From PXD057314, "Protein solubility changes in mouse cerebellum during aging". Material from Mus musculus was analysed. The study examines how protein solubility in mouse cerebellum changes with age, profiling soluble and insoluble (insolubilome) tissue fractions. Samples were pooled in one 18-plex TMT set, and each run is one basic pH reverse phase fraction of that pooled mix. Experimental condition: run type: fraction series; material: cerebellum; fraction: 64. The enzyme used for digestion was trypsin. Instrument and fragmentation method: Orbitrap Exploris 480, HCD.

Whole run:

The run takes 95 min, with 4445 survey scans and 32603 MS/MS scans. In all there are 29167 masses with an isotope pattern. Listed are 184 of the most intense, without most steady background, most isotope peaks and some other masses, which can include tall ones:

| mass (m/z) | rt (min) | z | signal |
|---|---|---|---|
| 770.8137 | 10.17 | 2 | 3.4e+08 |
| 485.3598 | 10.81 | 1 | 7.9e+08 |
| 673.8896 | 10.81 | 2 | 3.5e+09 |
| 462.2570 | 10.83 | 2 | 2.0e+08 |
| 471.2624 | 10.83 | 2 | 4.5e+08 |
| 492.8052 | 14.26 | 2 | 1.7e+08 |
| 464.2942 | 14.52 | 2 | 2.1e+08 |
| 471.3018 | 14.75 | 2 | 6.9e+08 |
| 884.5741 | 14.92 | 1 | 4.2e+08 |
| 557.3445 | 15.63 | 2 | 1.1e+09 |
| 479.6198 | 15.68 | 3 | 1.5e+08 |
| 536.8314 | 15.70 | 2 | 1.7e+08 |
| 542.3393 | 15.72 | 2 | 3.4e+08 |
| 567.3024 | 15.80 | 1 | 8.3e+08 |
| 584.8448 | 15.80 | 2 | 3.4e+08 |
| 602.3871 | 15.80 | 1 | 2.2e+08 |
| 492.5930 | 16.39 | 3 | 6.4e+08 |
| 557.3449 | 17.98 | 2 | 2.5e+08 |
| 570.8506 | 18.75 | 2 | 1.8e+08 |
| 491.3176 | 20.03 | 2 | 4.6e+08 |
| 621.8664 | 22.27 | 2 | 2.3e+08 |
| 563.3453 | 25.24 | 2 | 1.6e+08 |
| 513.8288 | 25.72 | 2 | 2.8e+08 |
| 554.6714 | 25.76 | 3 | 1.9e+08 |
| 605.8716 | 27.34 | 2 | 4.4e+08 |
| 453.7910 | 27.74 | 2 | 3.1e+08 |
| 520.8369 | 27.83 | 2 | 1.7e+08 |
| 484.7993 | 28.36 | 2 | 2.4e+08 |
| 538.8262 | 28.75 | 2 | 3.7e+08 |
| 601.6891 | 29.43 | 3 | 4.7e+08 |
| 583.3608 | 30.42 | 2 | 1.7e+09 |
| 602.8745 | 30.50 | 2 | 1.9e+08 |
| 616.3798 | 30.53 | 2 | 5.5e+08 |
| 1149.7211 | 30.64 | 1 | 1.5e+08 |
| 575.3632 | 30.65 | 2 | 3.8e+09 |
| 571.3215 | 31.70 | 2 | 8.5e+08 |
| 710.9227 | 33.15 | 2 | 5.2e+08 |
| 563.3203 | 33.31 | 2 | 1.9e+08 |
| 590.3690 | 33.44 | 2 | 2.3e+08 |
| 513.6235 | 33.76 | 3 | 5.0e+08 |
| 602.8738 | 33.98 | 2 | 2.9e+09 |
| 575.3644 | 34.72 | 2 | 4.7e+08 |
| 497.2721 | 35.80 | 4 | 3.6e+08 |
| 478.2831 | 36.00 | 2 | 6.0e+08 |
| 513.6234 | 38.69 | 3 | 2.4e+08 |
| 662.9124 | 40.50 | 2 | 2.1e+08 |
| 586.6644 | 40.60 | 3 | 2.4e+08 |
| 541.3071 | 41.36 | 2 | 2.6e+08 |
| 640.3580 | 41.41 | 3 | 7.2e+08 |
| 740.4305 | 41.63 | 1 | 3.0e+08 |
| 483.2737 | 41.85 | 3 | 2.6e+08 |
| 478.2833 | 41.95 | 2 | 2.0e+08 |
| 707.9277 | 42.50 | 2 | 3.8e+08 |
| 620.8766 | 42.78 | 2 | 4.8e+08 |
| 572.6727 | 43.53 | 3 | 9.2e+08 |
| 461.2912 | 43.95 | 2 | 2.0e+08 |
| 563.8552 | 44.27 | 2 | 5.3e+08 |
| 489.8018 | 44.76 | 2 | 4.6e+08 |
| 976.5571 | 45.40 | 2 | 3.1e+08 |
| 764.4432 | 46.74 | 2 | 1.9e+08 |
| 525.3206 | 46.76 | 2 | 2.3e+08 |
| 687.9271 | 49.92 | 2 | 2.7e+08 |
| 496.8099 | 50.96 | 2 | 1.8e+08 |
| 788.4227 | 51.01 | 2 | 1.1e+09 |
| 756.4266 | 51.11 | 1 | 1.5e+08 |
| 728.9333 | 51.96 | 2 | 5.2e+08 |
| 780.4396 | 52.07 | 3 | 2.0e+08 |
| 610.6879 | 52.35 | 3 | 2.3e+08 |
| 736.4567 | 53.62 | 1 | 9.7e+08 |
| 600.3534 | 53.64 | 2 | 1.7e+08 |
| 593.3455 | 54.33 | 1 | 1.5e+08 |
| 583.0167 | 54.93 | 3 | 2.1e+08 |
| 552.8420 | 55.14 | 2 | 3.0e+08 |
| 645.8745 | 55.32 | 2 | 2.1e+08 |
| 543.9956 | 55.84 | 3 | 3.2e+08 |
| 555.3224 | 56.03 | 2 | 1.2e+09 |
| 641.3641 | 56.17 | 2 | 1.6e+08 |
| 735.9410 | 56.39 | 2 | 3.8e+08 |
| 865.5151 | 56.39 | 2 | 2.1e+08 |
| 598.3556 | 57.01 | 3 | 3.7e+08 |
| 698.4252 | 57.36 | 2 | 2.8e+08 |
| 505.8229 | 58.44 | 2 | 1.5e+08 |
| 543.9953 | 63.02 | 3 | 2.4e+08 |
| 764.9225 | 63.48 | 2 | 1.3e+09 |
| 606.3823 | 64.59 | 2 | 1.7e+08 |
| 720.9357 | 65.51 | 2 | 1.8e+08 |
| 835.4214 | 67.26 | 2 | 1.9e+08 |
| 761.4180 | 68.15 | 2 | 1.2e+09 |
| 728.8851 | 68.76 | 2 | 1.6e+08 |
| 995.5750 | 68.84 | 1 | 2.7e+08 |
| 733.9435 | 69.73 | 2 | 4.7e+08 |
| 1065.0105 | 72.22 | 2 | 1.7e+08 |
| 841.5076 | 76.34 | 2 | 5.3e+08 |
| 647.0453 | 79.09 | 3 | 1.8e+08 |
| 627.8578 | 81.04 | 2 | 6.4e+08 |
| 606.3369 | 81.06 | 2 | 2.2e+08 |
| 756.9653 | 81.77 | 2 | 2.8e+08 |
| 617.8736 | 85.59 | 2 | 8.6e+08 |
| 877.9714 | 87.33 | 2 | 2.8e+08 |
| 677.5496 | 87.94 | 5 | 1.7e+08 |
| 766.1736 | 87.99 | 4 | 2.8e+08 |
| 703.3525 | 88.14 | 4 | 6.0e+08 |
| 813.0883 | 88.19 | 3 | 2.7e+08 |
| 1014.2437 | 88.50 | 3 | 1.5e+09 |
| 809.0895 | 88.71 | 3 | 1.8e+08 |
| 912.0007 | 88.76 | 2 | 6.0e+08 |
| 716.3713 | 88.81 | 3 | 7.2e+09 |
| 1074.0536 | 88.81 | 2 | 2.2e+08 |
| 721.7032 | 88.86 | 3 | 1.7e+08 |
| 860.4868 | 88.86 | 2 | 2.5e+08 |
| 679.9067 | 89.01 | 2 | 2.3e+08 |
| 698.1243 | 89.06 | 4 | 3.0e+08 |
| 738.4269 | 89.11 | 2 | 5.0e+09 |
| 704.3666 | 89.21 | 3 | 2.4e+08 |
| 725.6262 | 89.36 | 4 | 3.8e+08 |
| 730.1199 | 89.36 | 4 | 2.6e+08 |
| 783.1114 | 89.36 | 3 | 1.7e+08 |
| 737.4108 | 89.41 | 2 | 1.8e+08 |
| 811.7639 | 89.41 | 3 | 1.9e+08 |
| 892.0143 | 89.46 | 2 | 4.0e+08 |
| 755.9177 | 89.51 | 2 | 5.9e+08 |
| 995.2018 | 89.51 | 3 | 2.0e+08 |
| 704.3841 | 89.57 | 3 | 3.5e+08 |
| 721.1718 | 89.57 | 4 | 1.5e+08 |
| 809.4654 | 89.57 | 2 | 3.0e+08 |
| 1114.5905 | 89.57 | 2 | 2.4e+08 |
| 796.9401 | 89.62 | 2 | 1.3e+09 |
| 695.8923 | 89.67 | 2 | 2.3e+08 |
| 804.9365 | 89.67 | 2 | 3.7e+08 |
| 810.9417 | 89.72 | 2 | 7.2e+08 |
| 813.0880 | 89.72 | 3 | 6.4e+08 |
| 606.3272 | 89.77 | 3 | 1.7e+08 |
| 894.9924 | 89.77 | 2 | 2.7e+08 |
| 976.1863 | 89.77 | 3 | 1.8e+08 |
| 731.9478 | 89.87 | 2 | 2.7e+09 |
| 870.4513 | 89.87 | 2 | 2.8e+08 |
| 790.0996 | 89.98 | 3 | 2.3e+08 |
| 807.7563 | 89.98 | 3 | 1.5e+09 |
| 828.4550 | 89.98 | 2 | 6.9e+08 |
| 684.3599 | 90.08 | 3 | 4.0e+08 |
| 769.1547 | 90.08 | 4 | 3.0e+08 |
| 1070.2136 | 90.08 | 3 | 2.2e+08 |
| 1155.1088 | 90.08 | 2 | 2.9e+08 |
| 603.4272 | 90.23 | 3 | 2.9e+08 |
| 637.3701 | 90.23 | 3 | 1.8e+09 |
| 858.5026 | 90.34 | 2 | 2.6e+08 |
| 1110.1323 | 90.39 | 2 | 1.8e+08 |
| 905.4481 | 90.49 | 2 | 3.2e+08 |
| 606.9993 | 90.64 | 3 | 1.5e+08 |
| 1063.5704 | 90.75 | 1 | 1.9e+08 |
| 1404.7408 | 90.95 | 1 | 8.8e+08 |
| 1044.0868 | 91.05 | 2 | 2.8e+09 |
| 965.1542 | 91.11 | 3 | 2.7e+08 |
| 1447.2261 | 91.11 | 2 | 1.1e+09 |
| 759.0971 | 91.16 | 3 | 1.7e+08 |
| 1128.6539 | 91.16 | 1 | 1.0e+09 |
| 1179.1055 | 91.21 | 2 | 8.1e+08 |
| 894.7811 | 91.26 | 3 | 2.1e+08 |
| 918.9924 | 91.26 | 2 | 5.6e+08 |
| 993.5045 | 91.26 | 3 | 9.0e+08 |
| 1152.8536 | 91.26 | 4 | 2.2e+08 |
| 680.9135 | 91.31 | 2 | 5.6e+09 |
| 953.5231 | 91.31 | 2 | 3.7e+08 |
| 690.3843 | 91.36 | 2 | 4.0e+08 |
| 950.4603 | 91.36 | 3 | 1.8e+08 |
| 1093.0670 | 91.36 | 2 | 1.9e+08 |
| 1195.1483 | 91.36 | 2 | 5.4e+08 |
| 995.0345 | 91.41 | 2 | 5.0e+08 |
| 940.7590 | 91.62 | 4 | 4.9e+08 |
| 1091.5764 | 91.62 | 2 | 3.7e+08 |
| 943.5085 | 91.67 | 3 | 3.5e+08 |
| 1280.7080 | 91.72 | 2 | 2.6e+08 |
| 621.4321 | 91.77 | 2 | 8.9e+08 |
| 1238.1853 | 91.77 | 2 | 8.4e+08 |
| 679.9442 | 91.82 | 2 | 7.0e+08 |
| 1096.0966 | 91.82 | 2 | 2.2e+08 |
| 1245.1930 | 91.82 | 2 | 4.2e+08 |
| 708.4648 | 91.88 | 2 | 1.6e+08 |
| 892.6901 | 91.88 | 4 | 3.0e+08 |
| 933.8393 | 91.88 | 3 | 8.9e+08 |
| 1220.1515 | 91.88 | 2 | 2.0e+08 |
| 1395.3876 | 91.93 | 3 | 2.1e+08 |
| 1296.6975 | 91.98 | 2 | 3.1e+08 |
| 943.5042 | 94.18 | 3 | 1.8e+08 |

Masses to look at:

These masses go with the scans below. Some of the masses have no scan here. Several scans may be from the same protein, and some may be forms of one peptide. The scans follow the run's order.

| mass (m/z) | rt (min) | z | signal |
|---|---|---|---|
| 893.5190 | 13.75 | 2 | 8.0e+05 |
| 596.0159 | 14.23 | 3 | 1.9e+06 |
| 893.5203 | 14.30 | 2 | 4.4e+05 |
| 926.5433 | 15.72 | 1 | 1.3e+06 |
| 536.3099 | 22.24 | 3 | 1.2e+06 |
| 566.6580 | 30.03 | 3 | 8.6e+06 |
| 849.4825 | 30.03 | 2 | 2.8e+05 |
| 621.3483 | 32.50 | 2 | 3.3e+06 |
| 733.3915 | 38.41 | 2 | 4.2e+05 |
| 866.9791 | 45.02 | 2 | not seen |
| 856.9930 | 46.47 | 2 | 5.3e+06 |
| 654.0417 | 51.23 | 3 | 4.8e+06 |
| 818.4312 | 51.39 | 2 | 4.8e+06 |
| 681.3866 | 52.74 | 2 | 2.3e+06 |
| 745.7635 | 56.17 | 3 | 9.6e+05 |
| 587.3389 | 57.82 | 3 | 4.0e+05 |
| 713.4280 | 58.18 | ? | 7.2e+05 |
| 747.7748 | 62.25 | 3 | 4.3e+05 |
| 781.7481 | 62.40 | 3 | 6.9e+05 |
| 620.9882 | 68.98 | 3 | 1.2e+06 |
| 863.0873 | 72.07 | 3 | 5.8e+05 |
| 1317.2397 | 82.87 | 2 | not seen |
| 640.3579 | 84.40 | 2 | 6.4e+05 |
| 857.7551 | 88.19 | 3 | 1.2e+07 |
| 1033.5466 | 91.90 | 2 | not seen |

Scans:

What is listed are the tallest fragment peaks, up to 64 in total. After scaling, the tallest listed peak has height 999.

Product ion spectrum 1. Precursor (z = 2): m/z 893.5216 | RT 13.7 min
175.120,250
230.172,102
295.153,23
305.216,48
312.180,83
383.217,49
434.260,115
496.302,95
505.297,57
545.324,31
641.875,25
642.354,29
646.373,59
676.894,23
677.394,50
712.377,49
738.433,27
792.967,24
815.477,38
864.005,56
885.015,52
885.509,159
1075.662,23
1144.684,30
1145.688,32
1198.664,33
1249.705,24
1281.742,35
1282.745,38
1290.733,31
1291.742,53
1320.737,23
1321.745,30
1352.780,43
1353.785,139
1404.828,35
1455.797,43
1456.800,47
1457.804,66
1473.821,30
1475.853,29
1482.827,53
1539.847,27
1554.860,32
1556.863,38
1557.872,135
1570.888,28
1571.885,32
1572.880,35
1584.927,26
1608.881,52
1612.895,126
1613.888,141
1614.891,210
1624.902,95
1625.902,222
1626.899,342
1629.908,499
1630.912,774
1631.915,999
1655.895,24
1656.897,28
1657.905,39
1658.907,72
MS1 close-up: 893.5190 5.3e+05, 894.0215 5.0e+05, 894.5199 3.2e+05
Candidate: [+304.2071]-EAHK[+304.2071]SEIAHR
Match confidence: very high, 99%
Matched peaks: 175.120 (y1) | 434.260 (b1) | 496.302 (y4) | 312.180 (y2) | 505.297 (b2) | 885.015 (parent-NH3++) | 383.217 (y3) | 712.377 (y6) | 305.216 (intact tag) | 1352.780 (y9) | 1282.745 (y8 M+1) | 1281.742 (y8) | 1145.688 (y7 M+1) | 1290.733 (b6) | 1144.684 (y7) | 642.354 (b3) | 295.153 (y2-NH3) | 676.894 (y9++)

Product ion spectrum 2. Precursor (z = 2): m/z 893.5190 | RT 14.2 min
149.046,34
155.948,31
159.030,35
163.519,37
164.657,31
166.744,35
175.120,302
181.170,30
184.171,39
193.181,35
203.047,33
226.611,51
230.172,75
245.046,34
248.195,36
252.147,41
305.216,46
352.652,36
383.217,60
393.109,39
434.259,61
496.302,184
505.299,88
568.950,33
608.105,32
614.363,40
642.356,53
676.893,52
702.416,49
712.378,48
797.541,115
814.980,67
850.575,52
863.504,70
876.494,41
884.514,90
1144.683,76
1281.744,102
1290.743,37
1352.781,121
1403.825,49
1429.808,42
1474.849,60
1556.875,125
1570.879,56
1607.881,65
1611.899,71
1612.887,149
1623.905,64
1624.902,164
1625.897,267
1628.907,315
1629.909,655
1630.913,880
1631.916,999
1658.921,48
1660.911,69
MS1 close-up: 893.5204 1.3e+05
Same precursor as scan 1 and at about the same time. Recurring here: that scan's y1, y3, y4, y6, y7, y8, y9 and y9++.
Candidate: [+304.2071]-EAHK[+304.2071]SEIAHR
Match confidence: very high, 99%
Matched peaks: 175.120 (y1) | 496.302 (y4) | 1352.781 (y9) | 1281.744 (y8) | 884.514 (parent-H2O++) | 505.299 (b2) | 1144.683 (y7) | 434.259 (b1) | 1474.849 (b8) | 383.217 (y3) | 642.356 (b3) | 676.893 (y9++) | 702.416 (b7++) | 1403.825 (b7) | 712.378 (y6) | 305.216 (intact tag) | 614.363 (a3) | 1290.743 (b6)

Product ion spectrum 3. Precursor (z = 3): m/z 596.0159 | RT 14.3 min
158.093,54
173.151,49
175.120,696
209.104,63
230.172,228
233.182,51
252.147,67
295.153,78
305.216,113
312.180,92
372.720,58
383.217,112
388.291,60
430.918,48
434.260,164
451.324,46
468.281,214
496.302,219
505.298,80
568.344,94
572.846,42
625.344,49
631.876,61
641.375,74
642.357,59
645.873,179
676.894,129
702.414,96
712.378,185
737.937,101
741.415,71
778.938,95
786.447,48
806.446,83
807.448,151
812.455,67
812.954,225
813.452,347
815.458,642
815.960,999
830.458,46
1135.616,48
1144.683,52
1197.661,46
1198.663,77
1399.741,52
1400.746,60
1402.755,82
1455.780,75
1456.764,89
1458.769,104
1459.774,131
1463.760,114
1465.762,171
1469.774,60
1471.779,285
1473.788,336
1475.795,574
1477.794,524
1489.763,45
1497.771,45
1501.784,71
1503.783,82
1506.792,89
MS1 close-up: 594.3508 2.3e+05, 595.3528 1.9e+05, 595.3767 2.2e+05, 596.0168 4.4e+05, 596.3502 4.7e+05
The same neutral mass as scan 2, in a different charge state and at about the same time. Shared peaks include that scan's b3, b7++, y1, y3, y4, y6, y7 and y9++.
Candidate: [+304.2071]-EAHK[+304.2071]SEIAHR
Match confidence: very high, 99%
Matched peaks: 175.120 (y1) | 496.302 (y4) | 712.378 (y6) | 645.873 (b6++) | 434.260 (b1) | 676.894 (y9++) | 305.216 (intact tag) | 383.217 (y3) | 737.937 (b8++) | 702.414 (b7++) | 312.180 (y2) | 505.298 (b2) | 295.153 (y2-NH3) | 641.375 (y8++) | 642.357 (b3) | 158.093 (y1-NH3) | 1144.683 (y7) | 625.344 (y5) | 786.447 (HK[+304.2071]SE internal) | 572.846 (y7++)

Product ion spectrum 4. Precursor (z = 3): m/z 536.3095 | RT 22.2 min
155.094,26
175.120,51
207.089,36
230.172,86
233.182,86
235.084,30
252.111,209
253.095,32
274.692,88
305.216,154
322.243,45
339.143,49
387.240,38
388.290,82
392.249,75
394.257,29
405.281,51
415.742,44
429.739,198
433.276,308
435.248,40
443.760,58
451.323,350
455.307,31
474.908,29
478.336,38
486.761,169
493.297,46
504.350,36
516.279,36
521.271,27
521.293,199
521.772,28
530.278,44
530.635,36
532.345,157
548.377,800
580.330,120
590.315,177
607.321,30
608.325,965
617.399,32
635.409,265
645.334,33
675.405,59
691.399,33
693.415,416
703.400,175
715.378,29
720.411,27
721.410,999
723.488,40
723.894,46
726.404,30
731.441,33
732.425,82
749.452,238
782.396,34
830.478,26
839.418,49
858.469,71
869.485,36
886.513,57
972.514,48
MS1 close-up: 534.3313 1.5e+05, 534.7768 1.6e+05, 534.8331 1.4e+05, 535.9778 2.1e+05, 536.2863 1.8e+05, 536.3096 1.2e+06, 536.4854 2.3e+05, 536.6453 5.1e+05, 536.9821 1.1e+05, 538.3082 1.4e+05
Candidate: [+304.2071]-SESIHNSPK[+304.2071]
Match confidence: very high, 99%
Matched peaks: 721.410 (b4) | 608.325 (b3) | 548.377 (y2) | 693.415 (a4) | 451.323 (y1) | 635.409 (y3) | 749.452 (y4) | 252.111 (HN internal) | 521.293 (b2) | 429.739 (b5++) | 590.315 (b3-H2O) | 703.400 (b4-H2O) | 486.761 (b6++) | 305.216 (intact tag) | 580.330 (a3) | 274.692 (y2++) | 732.425 (y4-NH3) | 392.249 (b1) | 858.469 (b5) | 443.760 (y5++) | 886.513 (y5) | 339.143 (HNS internal) | 972.514 (b6) | 493.297 (a2) | 530.278 (b7++) | 435.248 (y5-NH3++) | 869.485 (y5-NH3) | 530.635 (parent-NH3+++) | 731.441 (y4-H2O) | 617.399 (y3-H2O) | 521.772 (b7-H2O++ M+1) | 521.271 (b7-H2O++) | 830.478 (a5)

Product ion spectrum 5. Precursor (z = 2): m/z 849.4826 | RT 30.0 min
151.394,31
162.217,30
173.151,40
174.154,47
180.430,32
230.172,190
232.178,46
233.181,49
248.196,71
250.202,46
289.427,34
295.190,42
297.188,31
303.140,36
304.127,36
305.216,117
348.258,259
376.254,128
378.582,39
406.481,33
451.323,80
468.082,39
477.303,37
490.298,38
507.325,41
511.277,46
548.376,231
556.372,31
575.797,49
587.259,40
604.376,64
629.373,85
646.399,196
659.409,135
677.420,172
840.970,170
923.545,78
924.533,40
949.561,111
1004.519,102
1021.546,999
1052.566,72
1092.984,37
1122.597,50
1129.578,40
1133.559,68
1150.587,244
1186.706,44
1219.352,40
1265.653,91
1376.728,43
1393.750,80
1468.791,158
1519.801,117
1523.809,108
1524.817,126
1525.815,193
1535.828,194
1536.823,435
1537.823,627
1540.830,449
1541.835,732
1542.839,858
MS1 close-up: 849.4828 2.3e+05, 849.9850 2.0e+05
Candidate: [+304.2071]-ANRPYDEPK[+304.2071]
Match confidence: very high, 99%
Matched peaks: 1021.546 (b6) | 348.258 (a1) | 1150.587 (b7) | 548.376 (y2) | 646.399 (b3) | 677.420 (y3) | 840.970 (parent-NH3++) | 659.409 (y3-H2O) | 376.254 (b1) | 305.216 (intact tag) | 1004.519 (b6-NH3) | 629.373 (b3-NH3) | 451.323 (y1) | 1052.566 (y6) | 1133.559 (b7-NH3) | 1122.597 (a7) | 575.797 (b7++) | 511.277 (b6++) | 490.298 (b2)

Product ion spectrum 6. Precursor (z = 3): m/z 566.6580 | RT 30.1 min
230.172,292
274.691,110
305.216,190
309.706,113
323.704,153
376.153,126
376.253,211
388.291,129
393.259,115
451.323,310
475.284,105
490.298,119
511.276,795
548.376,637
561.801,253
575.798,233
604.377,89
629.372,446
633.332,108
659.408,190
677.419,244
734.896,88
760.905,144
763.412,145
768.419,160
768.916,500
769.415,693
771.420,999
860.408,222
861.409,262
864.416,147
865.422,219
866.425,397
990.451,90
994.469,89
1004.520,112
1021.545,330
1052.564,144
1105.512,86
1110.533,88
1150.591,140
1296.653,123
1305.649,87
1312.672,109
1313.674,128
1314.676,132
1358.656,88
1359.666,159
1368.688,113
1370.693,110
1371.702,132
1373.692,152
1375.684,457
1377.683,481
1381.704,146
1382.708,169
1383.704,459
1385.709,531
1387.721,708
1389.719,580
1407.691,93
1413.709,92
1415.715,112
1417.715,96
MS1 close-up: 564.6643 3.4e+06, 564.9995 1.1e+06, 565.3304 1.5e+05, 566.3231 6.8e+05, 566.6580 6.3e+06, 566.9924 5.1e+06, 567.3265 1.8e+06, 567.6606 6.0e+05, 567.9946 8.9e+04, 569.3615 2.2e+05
Same neutral mass as scan 5, at another charge and at about the same time. The peaks in common include scan 5's b6, b6++, b7, b7++, y1, y2, y3 and y6.
Candidate: [+304.2071]-ANRPYDEPK[+304.2071]
Match confidence: very high, 99%
Matched peaks: 511.276 (b6++) | 548.376 (y2) | 629.372 (b3-NH3) | 1021.545 (b6) | 451.323 (y1) | 677.419 (y3) | 575.798 (b7++) | 376.253 (b1) | 659.408 (y3-H2O) | 305.216 (intact tag) | 323.704 (b3++) | 1052.564 (y6) | 1150.591 (b7) | 376.153 (PYD internal) | 490.298 (b2) | 1004.520 (b6-NH3) | 274.691 (y2++)

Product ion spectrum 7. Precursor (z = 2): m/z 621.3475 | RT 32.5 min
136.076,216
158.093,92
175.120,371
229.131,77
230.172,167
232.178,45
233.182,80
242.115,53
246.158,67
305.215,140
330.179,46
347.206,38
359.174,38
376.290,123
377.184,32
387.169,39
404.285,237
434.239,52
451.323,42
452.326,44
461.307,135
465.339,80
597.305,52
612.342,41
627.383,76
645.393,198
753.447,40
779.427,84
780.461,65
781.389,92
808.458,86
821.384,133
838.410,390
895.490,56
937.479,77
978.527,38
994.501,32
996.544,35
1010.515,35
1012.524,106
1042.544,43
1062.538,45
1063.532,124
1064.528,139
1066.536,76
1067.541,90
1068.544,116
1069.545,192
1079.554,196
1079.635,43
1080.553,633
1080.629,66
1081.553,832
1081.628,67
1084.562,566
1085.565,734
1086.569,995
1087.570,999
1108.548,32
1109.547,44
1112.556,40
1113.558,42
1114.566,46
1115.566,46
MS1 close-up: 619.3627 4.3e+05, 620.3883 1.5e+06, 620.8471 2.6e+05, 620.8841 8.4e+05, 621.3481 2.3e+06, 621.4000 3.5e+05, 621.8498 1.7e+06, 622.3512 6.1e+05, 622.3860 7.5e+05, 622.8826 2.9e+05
Candidate: [+304.2071]-VGPSYSTAR
Match confidence: very high, 99%
Matched peaks: 838.410 (y8) | 175.120 (y1) | 404.285 (b1) | 136.076 (imm(Y)) | 645.393 (b4) | 305.215 (intact tag) | 461.307 (b2) | 821.384 (y8-NH3) | 376.290 (a1) | 781.389 (y7) | 158.093 (y1-NH3) | 808.458 (b5) | 229.131 (y2-NH3) | 627.383 (b4-H2O) | 246.158 (y2) | 780.461 (a5) | 895.490 (b6) | 242.115 (GPS internal) | 597.305 (y5) | 434.239 (y4) | 330.179 (y3-NH3) | 612.342 (parent-H2O++) | 347.206 (y3) | 978.527 (b7-H2O) | 996.544 (b7)

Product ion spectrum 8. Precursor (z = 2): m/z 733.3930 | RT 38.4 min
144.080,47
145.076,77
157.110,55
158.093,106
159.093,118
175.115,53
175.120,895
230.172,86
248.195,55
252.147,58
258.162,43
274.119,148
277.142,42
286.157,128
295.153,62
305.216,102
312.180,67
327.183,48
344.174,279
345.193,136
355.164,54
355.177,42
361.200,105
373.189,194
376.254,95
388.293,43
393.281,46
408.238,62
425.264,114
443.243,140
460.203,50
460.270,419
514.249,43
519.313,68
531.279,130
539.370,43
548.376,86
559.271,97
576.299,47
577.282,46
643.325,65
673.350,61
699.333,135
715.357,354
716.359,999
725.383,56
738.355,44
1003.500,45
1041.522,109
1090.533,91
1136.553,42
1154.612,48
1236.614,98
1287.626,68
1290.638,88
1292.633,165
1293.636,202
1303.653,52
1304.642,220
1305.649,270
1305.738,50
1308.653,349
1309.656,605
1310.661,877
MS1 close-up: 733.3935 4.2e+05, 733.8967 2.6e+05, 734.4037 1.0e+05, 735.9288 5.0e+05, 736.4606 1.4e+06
Candidate: [+304.2071]-ASFTNSELHR
Match confidence: very high, 99%
Matched peaks: 175.120 (y1) | 425.264 (y3) | 1041.522 (b7) | 158.093 (y1-NH3) | 305.216 (intact tag) | 376.254 (b1) | 1090.533 (y9) | 312.180 (y2) | 408.238 (y3-NH3) | 295.153 (y2-NH3) | 157.110 (y1-H2O) | 1154.612 (b8) | 1003.500 (y8) | 738.355 (y6-NH3)

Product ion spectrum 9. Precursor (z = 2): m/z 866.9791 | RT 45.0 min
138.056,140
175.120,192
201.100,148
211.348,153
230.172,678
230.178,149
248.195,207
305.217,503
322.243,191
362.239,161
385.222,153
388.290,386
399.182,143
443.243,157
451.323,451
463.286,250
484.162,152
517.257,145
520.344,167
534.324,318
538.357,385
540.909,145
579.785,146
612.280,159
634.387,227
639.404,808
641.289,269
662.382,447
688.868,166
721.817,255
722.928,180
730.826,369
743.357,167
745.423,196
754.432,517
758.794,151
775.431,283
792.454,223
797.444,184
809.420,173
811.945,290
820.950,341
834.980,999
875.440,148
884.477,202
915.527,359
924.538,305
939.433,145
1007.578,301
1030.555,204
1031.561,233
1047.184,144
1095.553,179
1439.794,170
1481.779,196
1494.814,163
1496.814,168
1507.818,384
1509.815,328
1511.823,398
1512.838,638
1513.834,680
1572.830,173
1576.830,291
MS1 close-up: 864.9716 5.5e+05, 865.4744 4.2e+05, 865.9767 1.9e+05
Candidate: [+304.2071]-GTAQM[+15.9949]GIDTSK[+304.2071]
Match confidence: very high, 99%
Matched peaks: 834.980 (parent-CH4SO++) | 639.404 (y3) | 754.432 (y4) | 305.217 (intact tag) | 451.323 (y1) | 662.382 (b4) | 538.357 (y2) | 915.527 (b7-CH4SO) | 534.324 (b3) | 924.538 (y6) | 1007.578 (y7-CH4SO) | 463.286 (b2) | 1031.561 (b8-CH4SO M+1) | 634.387 (a4) | 1030.555 (b8-CH4SO) | 745.423 (b5-CH4SO) | 809.420 (b5) | 520.344 (y2-H2O) | 362.239 (b1)

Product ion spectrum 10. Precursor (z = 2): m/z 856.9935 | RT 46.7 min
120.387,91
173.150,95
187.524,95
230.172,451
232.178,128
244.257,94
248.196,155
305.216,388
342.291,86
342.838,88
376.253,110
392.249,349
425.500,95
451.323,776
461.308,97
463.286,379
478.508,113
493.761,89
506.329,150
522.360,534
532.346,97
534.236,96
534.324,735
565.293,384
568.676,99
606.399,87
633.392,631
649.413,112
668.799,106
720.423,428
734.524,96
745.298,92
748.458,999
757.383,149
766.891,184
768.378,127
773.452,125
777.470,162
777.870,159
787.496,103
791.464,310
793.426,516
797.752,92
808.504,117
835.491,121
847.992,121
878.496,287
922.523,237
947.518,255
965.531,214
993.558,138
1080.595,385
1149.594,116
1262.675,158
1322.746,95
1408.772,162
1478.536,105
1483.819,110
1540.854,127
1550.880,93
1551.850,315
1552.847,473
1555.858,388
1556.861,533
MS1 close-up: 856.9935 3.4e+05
Candidate: [+304.2071]-SAAVSASSPEAK[+304.2071]
Match confidence: very high, 99%
Matched peaks: 748.458 (y4) | 451.323 (y1) | 534.324 (b3) | 633.392 (b4) | 522.360 (y2) | 720.423 (b5) | 305.216 (intact tag) | 1080.595 (y8) | 463.286 (b2) | 392.249 (b1) | 791.464 (b6) | 878.496 (b7) | 947.518 (b8-H2O) | 922.523 (y6) | 965.531 (b8) | 1262.675 (b11) | 506.329 (a3) | 993.558 (y7) | 773.452 (b6-H2O) | 835.491 (y5) | 847.992 (parent-H2O++)

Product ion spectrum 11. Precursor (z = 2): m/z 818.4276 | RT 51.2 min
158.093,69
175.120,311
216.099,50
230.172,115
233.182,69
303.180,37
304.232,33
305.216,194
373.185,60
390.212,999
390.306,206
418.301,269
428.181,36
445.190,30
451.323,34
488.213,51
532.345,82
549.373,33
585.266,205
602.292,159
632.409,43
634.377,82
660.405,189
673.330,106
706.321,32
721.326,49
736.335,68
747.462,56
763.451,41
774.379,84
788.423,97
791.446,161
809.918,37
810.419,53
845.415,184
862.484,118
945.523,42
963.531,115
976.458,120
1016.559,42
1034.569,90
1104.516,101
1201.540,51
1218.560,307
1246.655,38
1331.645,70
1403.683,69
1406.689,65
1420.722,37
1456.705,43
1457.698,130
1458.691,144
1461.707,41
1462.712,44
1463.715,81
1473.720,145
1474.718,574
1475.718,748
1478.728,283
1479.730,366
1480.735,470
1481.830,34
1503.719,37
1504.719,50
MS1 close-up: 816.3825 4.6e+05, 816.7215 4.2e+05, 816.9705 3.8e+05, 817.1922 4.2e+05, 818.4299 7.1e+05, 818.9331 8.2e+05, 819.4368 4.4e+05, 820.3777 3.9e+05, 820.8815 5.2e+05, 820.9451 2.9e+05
Candidate: [+304.2071]-INQMATAPDSQR
Match confidence: very high, 99%
Matched peaks: 390.212 (y3) | 175.120 (y1) | 1218.560 (y11) | 418.301 (b1) | 390.306 (a1) | 585.266 (y5-NH3) | 305.216 (intact tag) | 660.405 (b3) | 845.415 (y8) | 791.446 (b4) | 602.292 (y5) | 976.458 (y9) | 862.484 (b5) | 963.531 (b6) | 673.330 (y6) | 1104.516 (y10) | 1034.569 (b7) | 774.379 (y7) | 532.345 (b2) | 158.093 (y1-NH3) | 373.185 (y3-NH3) | 810.419 (parent-NH3++ M+1) | 1201.540 (y11-NH3) | 488.213 (y4-NH3) | 216.099 (SQ internal) | 632.409 (a3) | 945.523 (b6-H2O) | 1016.559 (b7-H2O) | 763.451 (a4) | 1246.655 (b9) | 809.918 (parent-NH3++) | 303.180 (y2) | 428.181 (PDSQ internal) | 445.190 (NQMA internal)

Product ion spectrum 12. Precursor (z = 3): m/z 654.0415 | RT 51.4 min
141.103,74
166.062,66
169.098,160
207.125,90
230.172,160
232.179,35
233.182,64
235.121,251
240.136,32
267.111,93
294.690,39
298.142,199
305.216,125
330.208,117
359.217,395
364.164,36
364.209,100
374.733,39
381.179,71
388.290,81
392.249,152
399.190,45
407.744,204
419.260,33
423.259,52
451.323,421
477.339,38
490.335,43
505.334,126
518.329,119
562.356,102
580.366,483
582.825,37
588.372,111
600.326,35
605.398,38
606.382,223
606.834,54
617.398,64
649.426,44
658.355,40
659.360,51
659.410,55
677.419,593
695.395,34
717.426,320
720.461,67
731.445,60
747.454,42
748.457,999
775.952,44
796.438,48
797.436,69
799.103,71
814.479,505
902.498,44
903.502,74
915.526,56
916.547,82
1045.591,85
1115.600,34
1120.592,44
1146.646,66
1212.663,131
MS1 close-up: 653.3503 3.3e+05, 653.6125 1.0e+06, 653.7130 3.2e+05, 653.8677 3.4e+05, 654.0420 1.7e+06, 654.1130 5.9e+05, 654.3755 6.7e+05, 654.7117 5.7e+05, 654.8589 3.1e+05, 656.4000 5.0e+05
Candidate: [+304.2071]-SITAAPAETPHEK[+304.2071]
Match confidence: very high, 99%
Matched peaks: 748.457 (b5) | 677.419 (b4) | 814.479 (y4) | 580.366 (y2) | 451.323 (y1) | 359.217 (y3++) | 717.426 (y3) | 235.121 (PH internal) | 606.382 (b3) | 407.744 (y4++) | 298.142 (PAE internal) | 169.098 (AP internal) | 392.249 (b1) | 1212.663 (y8) | 505.334 (b2) | 305.216 (intact tag) | 588.372 (b3-H2O) | 562.356 (y2-H2O) | 267.111 (HE internal) | 207.125 (PH-CO internal) | 1045.591 (b8) | 916.547 (b7) | 141.103 (AP-CO internal) | 720.461 (a5) | 1146.646 (b9) | 915.526 (y5) | 659.410 (b4-H2O) | 606.834 (y8++) | 399.190 (PAET internal) | 649.426 (a4) | 477.339 (a2) | 364.164 (PHE internal) | 1115.600 (y7) | 240.136 (AAP internal)

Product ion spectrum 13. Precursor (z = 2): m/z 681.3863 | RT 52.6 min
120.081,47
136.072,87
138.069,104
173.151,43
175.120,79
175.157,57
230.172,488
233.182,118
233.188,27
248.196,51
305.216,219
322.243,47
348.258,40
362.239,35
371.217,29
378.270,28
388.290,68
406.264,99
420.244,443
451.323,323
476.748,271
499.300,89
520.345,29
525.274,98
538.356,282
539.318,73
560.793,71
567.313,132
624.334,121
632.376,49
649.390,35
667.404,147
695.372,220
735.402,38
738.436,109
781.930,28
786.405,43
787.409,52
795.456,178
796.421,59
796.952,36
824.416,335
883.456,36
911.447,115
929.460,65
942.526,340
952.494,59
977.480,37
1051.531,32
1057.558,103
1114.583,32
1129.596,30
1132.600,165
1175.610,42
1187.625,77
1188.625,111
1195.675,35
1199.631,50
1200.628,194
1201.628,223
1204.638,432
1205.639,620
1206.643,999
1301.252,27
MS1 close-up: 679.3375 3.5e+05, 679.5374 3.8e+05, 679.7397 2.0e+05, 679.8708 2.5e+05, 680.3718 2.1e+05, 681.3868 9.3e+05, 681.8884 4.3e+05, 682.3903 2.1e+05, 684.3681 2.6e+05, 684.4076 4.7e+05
Candidate: [+304.2071]-DFGAESK[+304.2071]
Match confidence: very high, 99%
Matched peaks: 420.244 (b1) | 942.526 (y6) | 824.416 (b5) | 451.323 (y1) | 538.356 (y2) | 695.372 (b4) | 305.216 (intact tag) | 795.456 (y5) | 667.404 (y3) | 567.313 (b2) | 624.334 (b3) | 911.447 (b6) | 738.436 (y4) | 539.318 (a2) | 796.421 (a5) | 120.081 (imm(F)) | 883.456 (a6) | 649.390 (y3-H2O) | 520.345 (y2-H2O)

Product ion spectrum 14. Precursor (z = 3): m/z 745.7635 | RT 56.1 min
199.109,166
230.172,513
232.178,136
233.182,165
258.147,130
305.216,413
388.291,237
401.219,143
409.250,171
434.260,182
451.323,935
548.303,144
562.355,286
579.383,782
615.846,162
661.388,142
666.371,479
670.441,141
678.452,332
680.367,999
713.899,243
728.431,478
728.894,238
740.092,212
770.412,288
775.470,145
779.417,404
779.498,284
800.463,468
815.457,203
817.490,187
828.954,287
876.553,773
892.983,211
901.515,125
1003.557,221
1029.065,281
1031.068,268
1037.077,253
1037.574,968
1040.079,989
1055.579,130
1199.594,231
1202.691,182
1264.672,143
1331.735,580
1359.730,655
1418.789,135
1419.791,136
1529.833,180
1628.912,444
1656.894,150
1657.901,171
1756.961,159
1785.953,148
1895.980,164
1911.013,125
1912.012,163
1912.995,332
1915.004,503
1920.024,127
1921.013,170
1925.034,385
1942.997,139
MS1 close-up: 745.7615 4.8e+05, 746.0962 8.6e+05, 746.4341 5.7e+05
Candidate: [+304.2071]-ENLRPASSAEPTVQK[+304.2071]
Match confidence: very high, 99%
Matched peaks: 680.367 (b10++) | 451.323 (y1) | 579.383 (y2) | 876.553 (y5) | 1359.730 (b10) | 1331.735 (a10) | 800.463 (b4-NH3) | 1628.912 (a13) | 305.216 (intact tag) | 779.417 (b12++) | 678.452 (y3) | 770.412 (b12-H2O++) | 828.954 (b13++) | 562.355 (y2-NH3) | 779.498 (y4) | 728.894 (b11++) | 740.092 (parent-NH3+++) | 892.983 (b14++) | 817.490 (b4) | 434.260 (b1) | 1657.901 (b13 M+1) | 409.250 (b4++) | 199.109 (PT internal) | 615.846 (b9++) | 1656.894 (b13) | 548.303 (b2) | 661.388 (b3) | 1419.791 (y11 M+1) | 1418.789 (y11) | 1055.579 (b7-NH3) | 901.515 (y14++)

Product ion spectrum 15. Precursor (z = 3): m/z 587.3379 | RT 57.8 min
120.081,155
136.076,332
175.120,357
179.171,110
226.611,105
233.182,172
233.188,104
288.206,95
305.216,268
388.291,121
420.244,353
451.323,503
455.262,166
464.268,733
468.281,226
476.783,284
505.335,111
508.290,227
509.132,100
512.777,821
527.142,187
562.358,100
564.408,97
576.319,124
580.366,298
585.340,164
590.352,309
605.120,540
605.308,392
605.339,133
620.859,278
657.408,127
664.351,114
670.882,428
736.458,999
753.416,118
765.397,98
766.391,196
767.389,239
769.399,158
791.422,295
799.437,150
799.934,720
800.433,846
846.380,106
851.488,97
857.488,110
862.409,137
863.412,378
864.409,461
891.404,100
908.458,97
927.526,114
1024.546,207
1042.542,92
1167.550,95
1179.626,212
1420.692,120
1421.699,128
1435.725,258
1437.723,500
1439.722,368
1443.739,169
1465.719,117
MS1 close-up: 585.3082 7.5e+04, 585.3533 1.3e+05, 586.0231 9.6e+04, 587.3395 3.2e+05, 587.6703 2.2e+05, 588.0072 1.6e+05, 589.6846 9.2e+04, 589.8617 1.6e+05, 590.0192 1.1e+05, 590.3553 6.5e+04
Candidate: [+304.2071]-DLGYRDGVEK[+304.2071]
Match confidence: very high, 99%
Matched peaks: 736.458 (y4) | 512.777 (b6++) | 451.323 (y1) | 670.882 (y9++) | 420.244 (b1) | 136.076 (imm(Y)) | 590.352 (b3) | 580.366 (y2) | 305.216 (intact tag) | 1024.546 (b6) | 455.262 (b5++) | 605.339 (y8-H2O++) | 753.416 (b4) | 505.335 (a2) | 562.358 (a3) | 851.488 (y5)

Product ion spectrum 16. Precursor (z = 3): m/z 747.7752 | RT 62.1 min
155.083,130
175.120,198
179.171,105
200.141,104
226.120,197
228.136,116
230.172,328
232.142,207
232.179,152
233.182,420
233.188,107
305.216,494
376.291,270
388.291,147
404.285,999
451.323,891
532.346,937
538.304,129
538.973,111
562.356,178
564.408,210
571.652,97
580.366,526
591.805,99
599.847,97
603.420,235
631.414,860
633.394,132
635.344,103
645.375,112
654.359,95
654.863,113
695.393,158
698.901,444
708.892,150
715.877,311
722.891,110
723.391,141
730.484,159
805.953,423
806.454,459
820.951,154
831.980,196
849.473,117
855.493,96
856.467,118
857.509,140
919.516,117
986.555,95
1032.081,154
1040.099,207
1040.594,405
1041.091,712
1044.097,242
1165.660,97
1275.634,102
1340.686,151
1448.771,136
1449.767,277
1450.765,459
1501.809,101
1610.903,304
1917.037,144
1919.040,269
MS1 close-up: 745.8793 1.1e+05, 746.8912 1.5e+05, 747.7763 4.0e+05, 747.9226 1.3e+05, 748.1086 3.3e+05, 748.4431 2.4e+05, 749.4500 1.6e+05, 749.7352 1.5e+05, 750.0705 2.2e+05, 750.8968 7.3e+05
Candidate: [+304.2071]-VQVPEEQK[+304.2071]DEK[+304.2071]
Match confidence: very high, 99%
Matched peaks: 404.285 (b1) | 532.346 (b2) | 451.323 (y1) | 631.414 (b3) | 580.366 (y2) | 305.216 (intact tag) | 806.454 (y8++ M+1) | 805.953 (y8++) | 1610.903 (y8) | 376.291 (a1) | 603.420 (a3) | 562.356 (y2-H2O) | 695.393 (y3) | 857.509 (b5) | 919.516 (y10++) | 855.493 (y9++) | 986.555 (b6)

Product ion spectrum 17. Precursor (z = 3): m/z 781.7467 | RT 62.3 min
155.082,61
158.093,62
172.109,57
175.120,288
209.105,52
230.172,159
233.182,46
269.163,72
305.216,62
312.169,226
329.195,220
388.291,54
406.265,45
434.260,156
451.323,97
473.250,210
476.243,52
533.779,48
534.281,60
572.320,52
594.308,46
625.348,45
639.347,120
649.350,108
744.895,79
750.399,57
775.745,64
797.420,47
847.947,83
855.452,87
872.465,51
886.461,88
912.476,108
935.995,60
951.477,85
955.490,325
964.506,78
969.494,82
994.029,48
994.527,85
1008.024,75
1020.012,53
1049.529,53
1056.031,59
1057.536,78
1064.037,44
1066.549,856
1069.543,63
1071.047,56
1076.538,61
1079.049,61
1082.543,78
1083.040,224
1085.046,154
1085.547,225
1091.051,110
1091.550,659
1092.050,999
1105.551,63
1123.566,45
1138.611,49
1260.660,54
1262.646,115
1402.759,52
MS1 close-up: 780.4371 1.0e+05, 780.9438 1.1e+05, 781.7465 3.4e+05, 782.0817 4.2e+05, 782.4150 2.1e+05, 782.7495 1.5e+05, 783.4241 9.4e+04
Candidate: [+304.2071]-ESQTNSLGRPGGPWVGSPGR
Match confidence: very high, 99%
Matched peaks: 1066.549 (y11) | 955.490 (y19++) | 175.120 (y1) | 312.169 (y3-NH3) | 329.195 (y3) | 473.250 (y5) | 434.260 (b1) | 639.347 (b9++) | 1262.646 (y13-NH3) | 649.350 (b3) | 912.476 (y9) | 886.461 (b14++) | 855.452 (y8) | 951.477 (b6) | 847.947 (y17++) | 969.494 (y10) | 744.895 (b12++) | 964.506 (b16++) | 1008.024 (b17++) | 775.745 (parent-H2O+++) | 305.216 (intact tag) | 158.093 (y1-NH3) | 1076.538 (b19-NH3++) | 155.082 (PG internal) | 935.995 (b15++) | 534.281 (y11++ M+1) | 750.399 (b4) | 1260.660 (b9-NH3) | 1049.529 (y11-NH3) | 572.320 (y6) | 476.243 (y10-H2O++) | 533.779 (y11++) | 797.420 (y16++) | 594.308 (PGGPWV internal) | 406.265 (a1)

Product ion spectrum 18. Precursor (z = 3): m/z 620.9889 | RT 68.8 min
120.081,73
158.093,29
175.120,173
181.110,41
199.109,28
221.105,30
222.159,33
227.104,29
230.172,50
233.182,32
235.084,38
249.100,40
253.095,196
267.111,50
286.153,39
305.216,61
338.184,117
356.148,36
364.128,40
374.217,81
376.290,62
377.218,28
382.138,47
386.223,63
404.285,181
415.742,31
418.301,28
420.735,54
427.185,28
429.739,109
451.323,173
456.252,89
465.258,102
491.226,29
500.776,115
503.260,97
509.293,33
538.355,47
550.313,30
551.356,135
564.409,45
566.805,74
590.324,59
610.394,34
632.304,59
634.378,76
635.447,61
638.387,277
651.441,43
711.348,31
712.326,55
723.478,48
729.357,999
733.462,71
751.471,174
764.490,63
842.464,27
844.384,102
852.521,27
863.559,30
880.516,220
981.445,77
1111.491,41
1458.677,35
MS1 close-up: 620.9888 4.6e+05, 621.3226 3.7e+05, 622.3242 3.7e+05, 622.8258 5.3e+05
Candidate: [+304.2071]-VFSLEHDPEEAQR
Match confidence: very high, 99%
Matched peaks: 729.357 (y6) | 638.387 (b3) | 880.516 (b5) | 253.095 (HD internal) | 404.285 (b1) | 751.471 (b4) | 175.120 (y1) | 551.356 (b2) | 844.384 (y7) | 503.260 (y4) | 374.217 (y3) | 981.445 (y8) | 566.805 (b7++) | 120.081 (imm(F)) | 733.462 (b4-H2O) | 376.290 (a1) | 305.216 (intact tag) | 632.304 (y5) | 712.326 (y6-NH3) | 267.111 (EH internal) | 723.478 (a4) | 382.138 (EHD internal) | 364.128 (EHD-H2O internal) | 249.100 (EH-H2O internal) | 286.153 (y2-NH3) | 356.148 (PEE internal) | 610.394 (a3) | 509.293 (b6++) | 711.348 (y6-H2O) | 491.226 (y8++) | 158.093 (y1-NH3) | 227.104 (PE internal) | 199.109 (PE-CO internal) | 427.185 (PEEA internal) | 852.521 (a5)
Looks chimeric with: [+304.2071]-EVTHSAAVEALK[+304.2071], 3+, precursor 621.71. Ions: 451.323 (y1) | 564.409 (y2) | 634.378 (b3) | 635.447 (y3) | 764.490 (y4) | 863.559 (y5)

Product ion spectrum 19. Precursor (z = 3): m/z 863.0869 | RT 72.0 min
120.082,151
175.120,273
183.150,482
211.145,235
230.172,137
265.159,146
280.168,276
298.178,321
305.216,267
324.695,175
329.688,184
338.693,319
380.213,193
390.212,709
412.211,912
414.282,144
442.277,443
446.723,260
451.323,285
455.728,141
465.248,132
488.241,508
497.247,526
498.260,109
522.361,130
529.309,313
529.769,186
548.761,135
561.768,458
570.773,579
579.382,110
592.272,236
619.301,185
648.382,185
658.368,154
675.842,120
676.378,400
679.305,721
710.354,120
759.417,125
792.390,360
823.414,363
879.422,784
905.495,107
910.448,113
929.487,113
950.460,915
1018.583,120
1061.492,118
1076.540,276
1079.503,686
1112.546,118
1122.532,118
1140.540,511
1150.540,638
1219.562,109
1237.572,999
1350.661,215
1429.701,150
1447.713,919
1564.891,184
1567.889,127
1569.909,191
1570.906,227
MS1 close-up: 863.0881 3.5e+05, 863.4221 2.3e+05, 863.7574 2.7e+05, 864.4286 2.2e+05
Candidate: [+304.2071]-HSFM[+15.9949]STEPLSAEASLSSDSQR
Match confidence: very high, 99%
Matched peaks: 1447.713 (y14) | 950.460 (y9) | 412.211 (b4++) | 879.422 (y8) | 679.305 (y6) | 390.212 (y3) | 1079.503 (y10) | 1150.540 (y11) | 570.773 (b7++) | 497.247 (b6-H2O++) | 1140.540 (b7) | 183.150 (PL-CO internal) | 561.768 (b7-H2O++) | 442.277 (b1) | 676.378 (b3) | 823.414 (b4) | 792.390 (y7) | 298.178 (PLS internal) | 338.693 (b3++) | 529.309 (b2) | 1076.540 (b7-CH4SO) | 280.168 (PLS-H2O internal) | 175.120 (y1) | 305.216 (intact tag) | 446.723 (b5-H2O++) | 592.272 (y5) | 211.145 (PL internal) | 619.301 (b8++) | 648.382 (a3) | 329.688 (b3-H2O++) | 658.368 (b3-H2O) | 120.082 (imm(F)) | 1429.701 (y14-H2O) | 265.159 (b2++) | 414.282 (a1) | 455.728 (b5++) | 759.417 (b4-CH4SO) | 710.354 (b10-H2O++) | 675.842 (b9++) | 1112.546 (a7) | 1122.532 (b7-H2O) | 1061.492 (y10-H2O) | 910.448 (b5) | 498.260 (PLSAE internal)

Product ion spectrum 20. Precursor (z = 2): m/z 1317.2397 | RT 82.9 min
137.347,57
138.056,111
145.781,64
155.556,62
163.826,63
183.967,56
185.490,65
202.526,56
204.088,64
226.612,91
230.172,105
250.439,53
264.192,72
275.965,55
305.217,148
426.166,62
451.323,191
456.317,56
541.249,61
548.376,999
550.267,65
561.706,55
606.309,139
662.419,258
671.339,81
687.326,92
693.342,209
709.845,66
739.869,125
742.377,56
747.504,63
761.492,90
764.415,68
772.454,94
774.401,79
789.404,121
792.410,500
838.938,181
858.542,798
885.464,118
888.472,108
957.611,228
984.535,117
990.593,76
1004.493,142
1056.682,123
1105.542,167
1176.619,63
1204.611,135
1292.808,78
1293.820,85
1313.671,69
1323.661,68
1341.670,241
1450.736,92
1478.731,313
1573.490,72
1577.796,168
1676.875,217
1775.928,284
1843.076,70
Candidate: [+304.2071]-GEDSVPDTVHHVVVPVNPK[+304.2071]
Match confidence: very high, 99%
Matched peaks: 548.376 (y2) | 858.542 (y5) | 792.410 (b5) | 1478.731 (b11) | 1775.928 (b14) | 662.419 (y3) | 1341.670 (b10) | 957.611 (y6) | 1676.875 (b13) | 693.342 (b4) | 451.323 (y1) | 838.938 (b13++) | 1577.796 (b12) | 1105.542 (b8) | 305.217 (intact tag) | 1004.493 (b7) | 606.309 (b3) | 1204.611 (b9) | 739.869 (b11++) | 1056.682 (y7) | 789.404 (b12++) | 888.472 (b14++) | 1450.736 (a11) | 687.326 (PDTVHH internal) | 761.492 (y4) | 1293.820 (y9 M+1) | 671.339 (b10++) | 774.401 (b5-H2O) | 1292.808 (y9) | 1313.671 (a10) | 764.415 (a5) | 1323.661 (b10-H2O) | 550.267 (PDTVH internal) | 1176.619 (a9)

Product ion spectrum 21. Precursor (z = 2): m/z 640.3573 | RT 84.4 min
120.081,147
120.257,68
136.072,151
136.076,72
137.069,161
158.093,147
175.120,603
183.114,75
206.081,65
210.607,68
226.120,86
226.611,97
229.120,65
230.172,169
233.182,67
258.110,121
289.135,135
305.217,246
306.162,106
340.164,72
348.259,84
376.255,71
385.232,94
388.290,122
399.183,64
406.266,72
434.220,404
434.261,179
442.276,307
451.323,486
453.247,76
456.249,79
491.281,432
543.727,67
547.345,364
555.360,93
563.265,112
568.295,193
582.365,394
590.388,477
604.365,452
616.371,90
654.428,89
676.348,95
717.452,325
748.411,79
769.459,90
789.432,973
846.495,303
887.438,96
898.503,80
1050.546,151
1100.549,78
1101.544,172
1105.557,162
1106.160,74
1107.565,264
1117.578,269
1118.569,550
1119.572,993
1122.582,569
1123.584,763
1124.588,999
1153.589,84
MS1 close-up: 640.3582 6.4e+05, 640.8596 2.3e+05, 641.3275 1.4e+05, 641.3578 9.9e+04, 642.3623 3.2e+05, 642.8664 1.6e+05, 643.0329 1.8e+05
Candidate: [+304.2071]-ADLIEQMR
Match confidence: very high, 99%
Matched peaks: 789.432 (y6) | 175.120 (y1) | 604.365 (b3) | 491.281 (b2) | 434.220 (y3) | 717.452 (b4) | 846.495 (b5) | 305.217 (intact tag) | 158.093 (y1-NH3) | 289.135 (y2-NH3) | 563.265 (y4) | 306.162 (y2) | 887.438 (y7-NH3) | 676.348 (y5) | 348.259 (a1) | 376.255 (b1)

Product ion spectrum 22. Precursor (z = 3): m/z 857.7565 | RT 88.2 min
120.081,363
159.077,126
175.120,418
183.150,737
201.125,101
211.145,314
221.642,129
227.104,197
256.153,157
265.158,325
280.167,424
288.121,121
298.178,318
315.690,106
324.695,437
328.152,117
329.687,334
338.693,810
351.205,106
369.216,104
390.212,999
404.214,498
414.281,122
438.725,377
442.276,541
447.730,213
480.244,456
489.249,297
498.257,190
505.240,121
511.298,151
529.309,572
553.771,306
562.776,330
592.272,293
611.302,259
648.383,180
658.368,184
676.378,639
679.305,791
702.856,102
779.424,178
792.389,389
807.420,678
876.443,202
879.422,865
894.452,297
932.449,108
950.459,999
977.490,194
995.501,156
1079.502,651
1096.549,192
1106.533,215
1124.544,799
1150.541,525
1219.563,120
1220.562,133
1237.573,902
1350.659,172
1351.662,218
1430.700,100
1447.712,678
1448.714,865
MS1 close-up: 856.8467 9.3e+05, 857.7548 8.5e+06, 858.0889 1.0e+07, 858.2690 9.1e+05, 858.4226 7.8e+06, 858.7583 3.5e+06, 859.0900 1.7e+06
Relative to scan 19, the neutral mass is about 15.99 Da lighter. Recurring here: scan 19's y5, y6, y7, y8, y9, y10, y11 and y14. Shifted by that mass, divided by the ion's charge: scan 19's b4 to 807.420, b4++ to 404.214, b5 to 894.452, b5++ to 447.730, b7 to 1124.544.
Candidate: [+304.2071]-HSFMSTEPLSAEASLSSDSQR
Match confidence: very high, 99%
Matched peaks: 950.459 (y9) | 390.212 (y3) | 1237.573 (y12) | 879.422 (y8) | 1448.714 (y14 M+1) | 338.693 (b3++) | 1124.544 (b7) | 679.305 (y6) | 183.150 (PL-CO internal) | 1447.712 (y14) | 807.420 (b4) | 1079.502 (y10) | 676.378 (b3) | 529.309 (b2) | 442.276 (b1) | 1150.541 (y11) | 404.214 (b4++) | 280.167 (PLS-H2O internal) | 175.120 (y1) | 792.389 (y7) | 438.725 (b5-H2O++) | 120.081 (imm(F)) | 329.687 (b3-H2O++) | 562.776 (b7++) | 265.158 (b2++) | 298.178 (PLS internal) | 211.145 (PL internal) | 553.771 (b7-H2O++) | 489.249 (b6-H2O++) | 894.452 (b5) | 592.272 (y5) | 611.302 (b8++) | 1351.662 (y13 M+1) | 1106.533 (b7-H2O) | 447.730 (b5++) | 876.443 (b5-H2O) | 227.104 (EP internal) | 977.490 (b6-H2O) | 1096.549 (a7) | 498.257 (b6++) | 658.368 (b3-H2O) | 648.383 (a3) | 779.424 (a4) | 1350.659 (y13) | 256.153 (b2-H2O++) | 995.501 (b6) | 511.298 (b2-H2O) | 1220.562 (y12-H2O M+1) | 221.642 (b1++) | 159.077 (SA internal) | 414.281 (a1) | 505.240 (y4) | 288.121 (SAE internal) | 1219.563 (y12-H2O) | 328.152 (TEP internal) | 932.449 (y9-H2O) | 369.216 (PLSA internal) | 201.125 (LS internal)

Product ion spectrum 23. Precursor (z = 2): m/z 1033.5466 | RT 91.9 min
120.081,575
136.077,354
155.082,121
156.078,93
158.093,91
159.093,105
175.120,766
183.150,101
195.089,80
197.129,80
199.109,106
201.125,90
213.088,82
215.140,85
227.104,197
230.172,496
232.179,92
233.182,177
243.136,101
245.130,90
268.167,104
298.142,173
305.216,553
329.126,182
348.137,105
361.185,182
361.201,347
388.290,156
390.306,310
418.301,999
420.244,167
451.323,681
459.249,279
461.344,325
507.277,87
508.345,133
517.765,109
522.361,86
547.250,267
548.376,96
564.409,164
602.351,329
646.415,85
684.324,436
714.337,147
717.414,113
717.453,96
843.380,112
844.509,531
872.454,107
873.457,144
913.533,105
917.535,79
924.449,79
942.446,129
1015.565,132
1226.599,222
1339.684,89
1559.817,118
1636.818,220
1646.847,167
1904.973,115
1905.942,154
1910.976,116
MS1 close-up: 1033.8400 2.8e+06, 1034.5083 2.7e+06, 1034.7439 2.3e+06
Candidate: [+304.2071]-DSPIIQVLAYDADEGR
Match confidence: high, 90%
Matched peaks: 175.120 (y1) | 305.216 (intact tag) | 136.077 (imm(Y)) | 547.250 (y5) | 361.185 (y3) | 1646.847 (y15) | 420.244 (b1) | 1559.817 (y14) | 717.414 (b4) | 158.093 (y1-NH3) | 507.277 (b2)

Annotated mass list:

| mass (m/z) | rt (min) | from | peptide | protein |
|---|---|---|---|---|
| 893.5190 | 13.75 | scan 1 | [+304.2071]-EAHK[+304.2071]SEIAHR | Alb |
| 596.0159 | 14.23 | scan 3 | [+304.2071]-EAHK[+304.2071]SEIAHR | Alb |
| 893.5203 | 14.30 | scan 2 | [+304.2071]-EAHK[+304.2071]SEIAHR | Alb |
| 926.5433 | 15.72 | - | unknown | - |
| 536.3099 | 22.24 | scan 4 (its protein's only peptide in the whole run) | [+304.2071]-SESIHNSPK[+304.2071] | Tspoap1 (rests on one peptide) |
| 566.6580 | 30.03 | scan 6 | [+304.2071]-ANRPYDEPK[+304.2071] | Calb2 |
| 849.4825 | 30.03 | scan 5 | [+304.2071]-ANRPYDEPK[+304.2071] | Calb2 |
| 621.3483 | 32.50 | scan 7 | [+304.2071]-VGPSYSTAR | Fat2 |
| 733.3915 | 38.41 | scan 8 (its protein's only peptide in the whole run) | [+304.2071]-ASFTNSELHR | Ptpn23 (rests on one peptide) |
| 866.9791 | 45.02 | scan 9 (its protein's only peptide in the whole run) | [+304.2071]-GTAQM[+15.9949]GIDTSK[+304.2071] | Plin4 (rests on one peptide) |
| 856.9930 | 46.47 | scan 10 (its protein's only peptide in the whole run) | [+304.2071]-SAAVSASSPEAK[+304.2071] | Msh6 (rests on one peptide) |
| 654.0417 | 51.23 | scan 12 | [+304.2071]-SITAAPAETPHEK[+304.2071] | Smg1 |
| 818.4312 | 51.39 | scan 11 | [+304.2071]-INQMATAPDSQR | Smc3 |
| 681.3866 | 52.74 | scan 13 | [+304.2071]-DFGAESK[+304.2071] | Smg1 |
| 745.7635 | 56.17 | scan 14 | [+304.2071]-ENLRPASSAEPTVQK[+304.2071] | Jph3 |
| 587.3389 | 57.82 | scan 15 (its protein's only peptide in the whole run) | [+304.2071]-DLGYRDGVEK[+304.2071] | Begain (rests on one peptide) |
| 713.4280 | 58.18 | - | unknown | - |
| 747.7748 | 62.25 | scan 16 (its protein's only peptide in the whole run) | [+304.2071]-VQVPEEQK[+304.2071]DEK[+304.2071] | Dbp (rests on one peptide) |
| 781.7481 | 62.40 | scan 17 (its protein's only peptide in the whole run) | [+304.2071]-ESQTNSLGRPGGPWVGSPGR | Arhgef25 (rests on one peptide) |
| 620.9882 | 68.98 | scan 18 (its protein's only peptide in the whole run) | [+304.2071]-VFSLEHDPEEAQR | Phlpp2 (rests on one peptide) |
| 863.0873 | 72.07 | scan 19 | [+304.2071]-HSFM[+15.9949]STEPLSAEASLSSDSQR | Rundc3a |
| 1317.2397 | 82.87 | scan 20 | [+304.2071]-GEDSVPDTVHHVVVPVNPK[+304.2071] | Ddx1 |
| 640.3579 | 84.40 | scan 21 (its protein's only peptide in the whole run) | [+304.2071]-ADLIEQMR | Tbc1d9 (rests on one peptide) |
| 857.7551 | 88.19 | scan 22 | [+304.2071]-HSFMSTEPLSAEASLSSDSQR | Rundc3a |
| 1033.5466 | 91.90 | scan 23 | [+304.2071]-DSPIIQVLAYDADEGR | Fat2 |

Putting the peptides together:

- Scans 7 and 23: 2 peptides of Protocadherin Fat 2 (Fat2, Q5F226). These scans cover residues 2601-2616 and 3749-3757 of its 4351 residues.
- Scans 12 and 13: 2 peptides of Serine/threonine-protein kinase SMG1 (Smg1, Q8BKX6). These scans cover residues 2024-2036 and 3123-3129 of its 3658 residues.